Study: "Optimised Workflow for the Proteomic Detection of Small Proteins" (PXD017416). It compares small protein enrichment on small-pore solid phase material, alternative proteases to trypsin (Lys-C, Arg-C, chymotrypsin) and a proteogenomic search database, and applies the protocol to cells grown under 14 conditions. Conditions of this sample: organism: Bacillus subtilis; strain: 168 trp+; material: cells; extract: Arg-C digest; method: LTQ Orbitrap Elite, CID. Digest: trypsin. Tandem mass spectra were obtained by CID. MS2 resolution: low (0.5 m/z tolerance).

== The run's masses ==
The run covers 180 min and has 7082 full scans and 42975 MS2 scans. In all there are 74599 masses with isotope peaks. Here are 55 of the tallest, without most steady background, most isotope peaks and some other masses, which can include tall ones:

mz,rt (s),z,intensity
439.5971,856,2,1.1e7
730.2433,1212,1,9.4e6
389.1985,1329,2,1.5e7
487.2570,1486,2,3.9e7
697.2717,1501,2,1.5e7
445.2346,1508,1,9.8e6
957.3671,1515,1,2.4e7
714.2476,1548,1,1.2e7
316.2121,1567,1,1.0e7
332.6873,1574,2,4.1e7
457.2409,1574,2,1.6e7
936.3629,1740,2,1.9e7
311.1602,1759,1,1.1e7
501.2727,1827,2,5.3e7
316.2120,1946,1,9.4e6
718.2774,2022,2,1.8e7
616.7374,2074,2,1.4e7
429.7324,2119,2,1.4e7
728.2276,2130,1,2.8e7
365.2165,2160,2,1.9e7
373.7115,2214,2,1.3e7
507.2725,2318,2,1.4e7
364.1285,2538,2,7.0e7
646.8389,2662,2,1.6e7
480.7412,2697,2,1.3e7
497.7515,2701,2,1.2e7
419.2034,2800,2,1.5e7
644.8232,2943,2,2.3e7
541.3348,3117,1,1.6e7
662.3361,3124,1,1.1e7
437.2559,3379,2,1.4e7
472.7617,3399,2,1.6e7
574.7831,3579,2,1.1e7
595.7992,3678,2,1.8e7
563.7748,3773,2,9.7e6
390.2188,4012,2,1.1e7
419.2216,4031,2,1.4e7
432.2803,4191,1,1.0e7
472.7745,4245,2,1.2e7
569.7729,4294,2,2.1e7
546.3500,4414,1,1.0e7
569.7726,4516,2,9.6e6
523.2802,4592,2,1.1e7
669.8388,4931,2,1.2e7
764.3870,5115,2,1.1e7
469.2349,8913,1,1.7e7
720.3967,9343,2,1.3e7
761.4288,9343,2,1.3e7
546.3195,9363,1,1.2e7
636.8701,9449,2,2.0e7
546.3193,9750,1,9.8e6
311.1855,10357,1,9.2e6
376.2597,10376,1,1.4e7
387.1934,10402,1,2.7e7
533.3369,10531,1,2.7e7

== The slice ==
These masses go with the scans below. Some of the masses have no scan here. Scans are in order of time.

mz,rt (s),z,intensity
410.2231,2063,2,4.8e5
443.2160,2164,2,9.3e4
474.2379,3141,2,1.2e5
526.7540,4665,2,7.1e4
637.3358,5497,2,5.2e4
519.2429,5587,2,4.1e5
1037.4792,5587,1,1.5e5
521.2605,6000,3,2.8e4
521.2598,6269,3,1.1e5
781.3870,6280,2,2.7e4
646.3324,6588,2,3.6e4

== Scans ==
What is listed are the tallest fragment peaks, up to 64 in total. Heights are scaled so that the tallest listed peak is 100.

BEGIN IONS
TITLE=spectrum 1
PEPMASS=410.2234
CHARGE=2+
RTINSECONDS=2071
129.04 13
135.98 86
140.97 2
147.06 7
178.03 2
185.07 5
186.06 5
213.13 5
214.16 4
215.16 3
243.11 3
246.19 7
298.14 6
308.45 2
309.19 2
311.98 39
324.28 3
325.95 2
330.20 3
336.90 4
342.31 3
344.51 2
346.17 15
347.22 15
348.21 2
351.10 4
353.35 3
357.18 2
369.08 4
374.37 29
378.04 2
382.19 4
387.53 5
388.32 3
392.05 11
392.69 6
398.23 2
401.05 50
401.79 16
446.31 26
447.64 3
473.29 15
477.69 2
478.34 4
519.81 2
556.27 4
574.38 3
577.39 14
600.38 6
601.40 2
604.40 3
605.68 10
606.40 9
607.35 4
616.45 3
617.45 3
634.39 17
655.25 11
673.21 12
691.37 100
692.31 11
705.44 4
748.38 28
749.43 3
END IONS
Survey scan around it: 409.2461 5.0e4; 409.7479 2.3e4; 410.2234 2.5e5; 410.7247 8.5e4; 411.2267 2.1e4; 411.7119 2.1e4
Peptide call: AGGGMVTVK, 99%
Ions assigned: 129.04 -> b2; 147.06 -> y1; 186.06 -> b3; 243.11 -> b4; 246.19 -> y2; 330.20 -> y3-NH3; 346.17 -> y7++ or a5; 347.22 -> y3; 401.05 -> p-H2O++; 446.31 -> y4; 473.29 -> b6; 556.27 -> b7-H2O; 574.38 -> b7; 577.39 -> y5; 616.45 -> y6-H2O; 634.39 -> y6; 655.25 -> b8-H2O; 673.21 -> b8; 691.37 -> y7; 692.31 -> y7 isotope; 748.38 -> y8; 749.43 -> y8 isotope

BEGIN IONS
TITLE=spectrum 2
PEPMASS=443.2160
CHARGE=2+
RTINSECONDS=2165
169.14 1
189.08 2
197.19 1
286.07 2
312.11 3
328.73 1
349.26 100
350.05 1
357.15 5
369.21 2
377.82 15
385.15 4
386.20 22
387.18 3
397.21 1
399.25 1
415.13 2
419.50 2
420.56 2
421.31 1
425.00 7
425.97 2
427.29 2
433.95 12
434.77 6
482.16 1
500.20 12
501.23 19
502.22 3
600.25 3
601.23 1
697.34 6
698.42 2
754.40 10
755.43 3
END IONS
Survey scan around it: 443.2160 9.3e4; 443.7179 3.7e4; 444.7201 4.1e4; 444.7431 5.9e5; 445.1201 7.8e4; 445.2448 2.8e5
Peptide call: MGPVDPNR, 99%
Ions assigned: 286.07 -> b3; 349.26 -> y6++; 357.15 -> a4; 369.21 -> y3-NH3; 377.82 -> y7++; 385.15 -> b4; 386.20 -> y3; 387.18 -> y3 isotope; 433.95 -> p-H2O++; 500.20 -> b5; 501.23 -> y4; 502.22 -> y4 isotope; 600.25 -> y5; 601.23 -> y5 isotope; 697.34 -> y6; 698.42 -> y6 isotope; 754.40 -> y7; 755.43 -> y7 isotope

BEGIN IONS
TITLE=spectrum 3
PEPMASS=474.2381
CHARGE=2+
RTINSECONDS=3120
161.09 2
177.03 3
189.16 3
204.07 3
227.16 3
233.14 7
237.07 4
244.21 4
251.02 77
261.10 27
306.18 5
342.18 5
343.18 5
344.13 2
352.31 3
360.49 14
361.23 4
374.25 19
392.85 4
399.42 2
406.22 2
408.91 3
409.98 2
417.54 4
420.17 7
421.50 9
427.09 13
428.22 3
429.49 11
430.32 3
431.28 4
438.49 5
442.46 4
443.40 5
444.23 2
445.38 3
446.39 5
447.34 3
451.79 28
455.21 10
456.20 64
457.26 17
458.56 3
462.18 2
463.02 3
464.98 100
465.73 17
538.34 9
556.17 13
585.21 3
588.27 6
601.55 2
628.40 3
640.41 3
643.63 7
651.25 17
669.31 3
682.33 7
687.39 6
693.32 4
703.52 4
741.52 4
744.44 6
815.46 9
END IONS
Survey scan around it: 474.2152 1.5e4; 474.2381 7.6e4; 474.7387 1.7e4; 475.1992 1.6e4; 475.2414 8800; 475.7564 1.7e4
Peptide call: EDDLTLGGK, 99%
Ions assigned: 204.07 -> y2; 227.16 -> b2-H2O; 244.21 -> y3-NH3; 261.10 -> y3; 342.18 -> b3-H2O; 374.25 -> y4; 455.21 -> b4-H2O; 464.98 -> p-H2O++; 556.17 -> b5-H2O; 669.31 -> b6-H2O; 687.39 -> b6; 703.52 -> y7; 744.44 -> b7

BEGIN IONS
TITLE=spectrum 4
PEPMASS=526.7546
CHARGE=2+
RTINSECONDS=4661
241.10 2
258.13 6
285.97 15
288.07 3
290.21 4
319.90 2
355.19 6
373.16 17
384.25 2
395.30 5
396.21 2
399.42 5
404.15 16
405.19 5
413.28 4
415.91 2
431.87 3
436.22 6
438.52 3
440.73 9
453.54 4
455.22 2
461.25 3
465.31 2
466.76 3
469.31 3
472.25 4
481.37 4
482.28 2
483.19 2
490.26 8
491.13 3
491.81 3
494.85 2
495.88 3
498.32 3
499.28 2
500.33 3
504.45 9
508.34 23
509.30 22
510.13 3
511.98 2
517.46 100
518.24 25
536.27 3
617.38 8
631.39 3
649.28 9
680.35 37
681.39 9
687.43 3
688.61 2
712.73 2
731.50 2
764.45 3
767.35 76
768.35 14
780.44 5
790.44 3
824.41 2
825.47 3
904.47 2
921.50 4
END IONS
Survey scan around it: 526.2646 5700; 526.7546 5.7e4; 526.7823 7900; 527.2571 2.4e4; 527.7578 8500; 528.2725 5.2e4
Peptide call: DGLSYLNDR, 99%
Ions assigned: 258.13 -> a3; 285.97 -> b3; 290.21 -> y2; 355.19 -> b4-H2O; 373.16 -> b4; 404.15 -> y3; 405.19 -> y3 isotope; 440.73 -> y7++; 500.33 -> y4-NH3; 536.27 -> b5; 631.39 -> b6-H2O; 649.28 -> b6; 680.35 -> y5; 681.39 -> y5 isotope; 767.35 -> y6; 768.35 -> y6 isotope

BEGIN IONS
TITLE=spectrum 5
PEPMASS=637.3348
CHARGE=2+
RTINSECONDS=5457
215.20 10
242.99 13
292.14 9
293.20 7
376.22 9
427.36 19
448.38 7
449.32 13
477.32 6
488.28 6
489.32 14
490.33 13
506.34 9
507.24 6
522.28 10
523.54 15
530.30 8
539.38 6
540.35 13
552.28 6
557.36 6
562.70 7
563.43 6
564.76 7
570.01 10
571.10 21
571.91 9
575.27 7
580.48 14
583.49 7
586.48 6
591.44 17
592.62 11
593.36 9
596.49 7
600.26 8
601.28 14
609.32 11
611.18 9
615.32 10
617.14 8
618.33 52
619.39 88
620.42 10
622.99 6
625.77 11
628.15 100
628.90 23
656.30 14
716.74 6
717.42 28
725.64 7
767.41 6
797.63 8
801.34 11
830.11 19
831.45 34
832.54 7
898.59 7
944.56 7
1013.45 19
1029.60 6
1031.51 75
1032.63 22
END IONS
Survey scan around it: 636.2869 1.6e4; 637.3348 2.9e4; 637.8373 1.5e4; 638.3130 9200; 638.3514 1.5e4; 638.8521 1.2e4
Peptide call: LESLNVELN[Deamidated]NK, 80%; LESLNVELNN[Deamidated]K, 20%
Ions assigned (first sequence): 215.20 -> a2; 376.22 -> y3; 489.32 -> y4; 539.38 -> b5-H2O; 540.35 -> b5-NH3; 557.36 -> b5; 600.26 -> y5-H2O; 601.28 -> y5-NH3; 618.33 -> y5; 628.15 -> p-H2O++; 656.30 -> b6; 717.42 -> y6; 767.41 -> b7-H2O; 831.45 -> y7; 832.54 -> y7 isotope; 898.59 -> b8; 944.56 -> y8; 1013.45 -> b9; 1031.51 -> y9; 1032.63 -> y9 isotope

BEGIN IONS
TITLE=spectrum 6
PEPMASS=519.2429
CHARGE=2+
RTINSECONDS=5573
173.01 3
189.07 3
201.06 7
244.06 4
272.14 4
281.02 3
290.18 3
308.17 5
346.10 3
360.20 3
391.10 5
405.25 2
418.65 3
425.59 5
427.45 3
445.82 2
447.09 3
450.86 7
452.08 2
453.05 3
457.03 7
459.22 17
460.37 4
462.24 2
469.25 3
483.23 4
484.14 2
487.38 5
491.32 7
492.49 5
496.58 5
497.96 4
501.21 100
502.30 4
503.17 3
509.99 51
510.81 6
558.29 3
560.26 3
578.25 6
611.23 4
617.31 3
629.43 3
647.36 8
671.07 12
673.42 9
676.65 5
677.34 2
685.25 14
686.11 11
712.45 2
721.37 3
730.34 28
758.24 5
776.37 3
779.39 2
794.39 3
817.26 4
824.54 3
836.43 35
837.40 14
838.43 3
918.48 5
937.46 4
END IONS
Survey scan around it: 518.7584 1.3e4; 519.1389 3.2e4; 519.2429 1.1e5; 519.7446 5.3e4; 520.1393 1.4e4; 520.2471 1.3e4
Peptide call: NEFPEISTT, 99%
Ions assigned: 244.06 -> b2; 290.18 -> y3-H2O; 308.17 -> y3; 391.10 -> b3; 509.99 -> p-H2O++; 617.31 -> b5; 647.36 -> y6; 730.34 -> b6; 776.37 -> y7-H2O; 794.39 -> y7; 918.48 -> b8

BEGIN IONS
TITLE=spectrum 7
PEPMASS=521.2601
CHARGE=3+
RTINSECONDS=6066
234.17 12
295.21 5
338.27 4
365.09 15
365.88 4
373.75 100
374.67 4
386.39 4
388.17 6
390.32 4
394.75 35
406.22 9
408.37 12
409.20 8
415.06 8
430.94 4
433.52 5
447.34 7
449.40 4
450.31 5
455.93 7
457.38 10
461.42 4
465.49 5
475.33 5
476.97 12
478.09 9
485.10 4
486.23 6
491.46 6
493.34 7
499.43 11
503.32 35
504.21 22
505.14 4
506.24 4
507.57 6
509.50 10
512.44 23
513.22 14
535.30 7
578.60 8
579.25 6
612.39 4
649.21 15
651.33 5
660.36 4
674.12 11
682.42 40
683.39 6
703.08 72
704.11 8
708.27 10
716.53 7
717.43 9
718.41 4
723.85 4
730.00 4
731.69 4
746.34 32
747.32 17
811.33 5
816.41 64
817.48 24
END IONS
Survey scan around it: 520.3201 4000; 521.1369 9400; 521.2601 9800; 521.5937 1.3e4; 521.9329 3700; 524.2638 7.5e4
Peptide call: VVFHGYLPNEGDSK, 99%
Ions assigned: 234.17 -> y2; 373.75 -> y7++; 388.17 -> y4-H2O; 406.22 -> y4; 457.38 -> b8++; 535.30 -> y5; 649.21 -> y6; 682.42 -> y12++; 708.27 -> b13++; 746.34 -> y7; 747.32 -> y7 isotope; 816.41 -> b7; 817.48 -> b7 isotope

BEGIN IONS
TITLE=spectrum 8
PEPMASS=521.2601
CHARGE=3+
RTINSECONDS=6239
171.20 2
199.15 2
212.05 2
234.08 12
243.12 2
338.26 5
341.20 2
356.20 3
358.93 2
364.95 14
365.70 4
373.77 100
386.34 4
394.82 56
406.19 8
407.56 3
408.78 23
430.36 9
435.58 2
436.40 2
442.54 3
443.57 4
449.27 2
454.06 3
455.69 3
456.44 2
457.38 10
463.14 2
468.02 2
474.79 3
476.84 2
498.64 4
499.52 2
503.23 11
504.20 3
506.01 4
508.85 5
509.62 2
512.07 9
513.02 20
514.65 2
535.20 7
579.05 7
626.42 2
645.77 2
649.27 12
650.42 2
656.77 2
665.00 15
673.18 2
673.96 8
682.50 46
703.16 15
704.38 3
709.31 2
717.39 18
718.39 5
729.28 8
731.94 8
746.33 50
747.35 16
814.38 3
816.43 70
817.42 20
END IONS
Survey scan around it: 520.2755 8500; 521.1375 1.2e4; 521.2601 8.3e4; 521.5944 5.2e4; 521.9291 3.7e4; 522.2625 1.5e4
The same precursor as scan 7, but 3 min later. Recurring here: that scan's b8++, y2, y4, y5, y6, y7, y7++ and y12++.
Peptide call: VVFHGYLPNEGDSK, 99%
Ions assigned: 171.20 -> a2; 199.15 -> b2; 234.08 -> y2; 373.77 -> y7++; 406.19 -> y4; 408.78 -> b7++; 430.36 -> y8++; 457.38 -> b8++; 503.23 -> y9-NH3++ or y9-H2O++; 512.07 -> y9++; 535.20 -> y5; 649.27 -> y6; 650.42 -> y6 isotope; 665.00 -> b12++; 682.50 -> y12++; 729.28 -> y7-NH3; 731.94 -> y13++; 746.33 -> y7; 747.35 -> y7 isotope; 816.43 -> b7; 817.42 -> b7 isotope

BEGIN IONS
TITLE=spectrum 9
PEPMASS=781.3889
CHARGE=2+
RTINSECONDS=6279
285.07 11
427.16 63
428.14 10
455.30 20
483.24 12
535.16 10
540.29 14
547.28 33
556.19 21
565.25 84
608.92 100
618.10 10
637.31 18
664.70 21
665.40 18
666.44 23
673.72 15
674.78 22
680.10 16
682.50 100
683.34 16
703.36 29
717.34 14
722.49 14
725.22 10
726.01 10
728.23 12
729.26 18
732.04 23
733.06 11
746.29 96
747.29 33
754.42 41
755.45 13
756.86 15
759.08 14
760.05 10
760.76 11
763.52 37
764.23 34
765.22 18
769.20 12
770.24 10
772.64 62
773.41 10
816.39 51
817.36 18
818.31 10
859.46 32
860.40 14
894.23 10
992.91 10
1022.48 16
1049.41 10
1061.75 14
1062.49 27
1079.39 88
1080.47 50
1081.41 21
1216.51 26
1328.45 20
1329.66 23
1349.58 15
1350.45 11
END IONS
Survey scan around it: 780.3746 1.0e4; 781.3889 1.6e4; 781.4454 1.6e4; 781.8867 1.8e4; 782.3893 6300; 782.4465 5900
Same neutral mass as scan 7, in a different charge state, but 4 min later. The peaks in common include scan 7's b7, y5, y7 and y12++.
Peptide call: VVFHGYLPNEGDSK, 99%
Ions assigned: 455.30 -> a4; 483.24 -> b4; 535.16 -> y5; 540.29 -> b5; 608.92 -> y11++; 682.50 -> y12++; 703.36 -> b6; 729.26 -> y7-NH3; 732.04 -> y13++; 746.29 -> y7; 747.29 -> y7 isotope; 772.64 -> p-H2O++; 816.39 -> b7; 817.36 -> b7 isotope; 859.46 -> y8; 860.40 -> y8 isotope; 1022.48 -> y9; 1079.39 -> y10; 1080.47 -> y10 isotope; 1216.51 -> y11; 1328.45 -> b12

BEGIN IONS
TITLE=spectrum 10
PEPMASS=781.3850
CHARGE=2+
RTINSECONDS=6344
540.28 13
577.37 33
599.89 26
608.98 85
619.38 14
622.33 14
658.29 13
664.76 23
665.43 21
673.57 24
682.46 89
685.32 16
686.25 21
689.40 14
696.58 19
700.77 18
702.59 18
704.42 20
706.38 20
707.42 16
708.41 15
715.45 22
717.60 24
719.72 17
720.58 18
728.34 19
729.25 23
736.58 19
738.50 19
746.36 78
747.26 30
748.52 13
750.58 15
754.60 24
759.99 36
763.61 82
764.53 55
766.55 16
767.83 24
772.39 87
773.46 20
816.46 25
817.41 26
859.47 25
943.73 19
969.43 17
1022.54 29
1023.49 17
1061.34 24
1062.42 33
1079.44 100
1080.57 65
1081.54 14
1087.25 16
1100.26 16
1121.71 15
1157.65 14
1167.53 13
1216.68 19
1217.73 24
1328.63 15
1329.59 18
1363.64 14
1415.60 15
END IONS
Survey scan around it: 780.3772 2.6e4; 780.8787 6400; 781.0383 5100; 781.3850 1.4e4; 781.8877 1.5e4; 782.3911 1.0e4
Same neutral mass as scan 7, at another charge, but 5 min later. Recurring here: that scan's b7, y7 and y12++.
Peptide call: VVFHGYLPNEGDSK, 99%
Ions assigned: 540.28 -> b5; 608.98 -> y11++; 682.46 -> y12++; 685.32 -> b6-H2O; 728.34 -> y7-H2O; 746.36 -> y7; 747.26 -> y7 isotope; 772.39 -> p-H2O++; 816.46 -> b7; 859.47 -> y8; 1022.54 -> y9; 1023.49 -> y9 isotope; 1079.44 -> y10; 1080.57 -> y10 isotope; 1216.68 -> y11; 1328.63 -> b12; 1363.64 -> y12; 1415.60 -> b13

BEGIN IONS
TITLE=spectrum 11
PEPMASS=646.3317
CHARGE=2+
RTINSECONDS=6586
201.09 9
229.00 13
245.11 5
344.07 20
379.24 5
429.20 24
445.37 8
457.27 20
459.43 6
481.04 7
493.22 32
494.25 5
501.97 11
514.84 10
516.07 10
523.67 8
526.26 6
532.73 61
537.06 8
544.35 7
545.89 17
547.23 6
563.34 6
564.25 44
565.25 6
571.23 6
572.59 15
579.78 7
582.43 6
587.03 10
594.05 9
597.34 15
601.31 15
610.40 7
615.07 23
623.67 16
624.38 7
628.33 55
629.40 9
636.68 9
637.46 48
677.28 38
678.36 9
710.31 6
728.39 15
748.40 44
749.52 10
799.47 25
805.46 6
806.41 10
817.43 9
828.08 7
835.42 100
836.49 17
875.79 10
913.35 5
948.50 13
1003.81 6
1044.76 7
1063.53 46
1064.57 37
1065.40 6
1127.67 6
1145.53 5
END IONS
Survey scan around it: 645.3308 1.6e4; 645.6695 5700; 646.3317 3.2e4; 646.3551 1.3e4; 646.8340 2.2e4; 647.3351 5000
Peptide call: VEDISALANMTK, 99%
Ions assigned: 201.09 -> a2; 229.00 -> b2; 344.07 -> b3; 379.24 -> y3; 429.20 -> a4; 457.27 -> b4; 493.22 -> y4; 494.25 -> y4 isotope; 526.26 -> b5-H2O; 532.73 -> y10++; 544.35 -> b5; 547.23 -> y5-NH3; 564.25 -> y5; 565.25 -> y5 isotope; 637.46 -> p-H2O++; 677.28 -> y6; 678.36 -> y6 isotope; 710.31 -> b7-H2O; 728.39 -> b7; 748.40 -> y7; 749.52 -> y7 isotope; 799.47 -> b8; 817.43 -> y8-H2O; 835.42 -> y8; 836.49 -> y8 isotope; 913.35 -> b9; 948.50 -> y9; 1063.53 -> y10; 1064.57 -> y10 isotope; 1127.67 -> b11-H2O; 1145.53 -> b11

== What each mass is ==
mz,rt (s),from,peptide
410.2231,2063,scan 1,AGGGMVTVK
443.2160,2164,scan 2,MGPVDPNR
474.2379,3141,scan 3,EDDLTLGGK
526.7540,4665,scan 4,DGLSYLNDR
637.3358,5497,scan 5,LESLNVELN[Deamidated]NK (site uncertain)
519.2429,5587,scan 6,NEFPEISTT
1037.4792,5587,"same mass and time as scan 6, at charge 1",NEFPEISTT
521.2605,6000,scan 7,VVFHGYLPNEGDSK
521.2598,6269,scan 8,VVFHGYLPNEGDSK
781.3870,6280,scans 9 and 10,VVFHGYLPNEGDSK
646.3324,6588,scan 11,VEDISALANMTK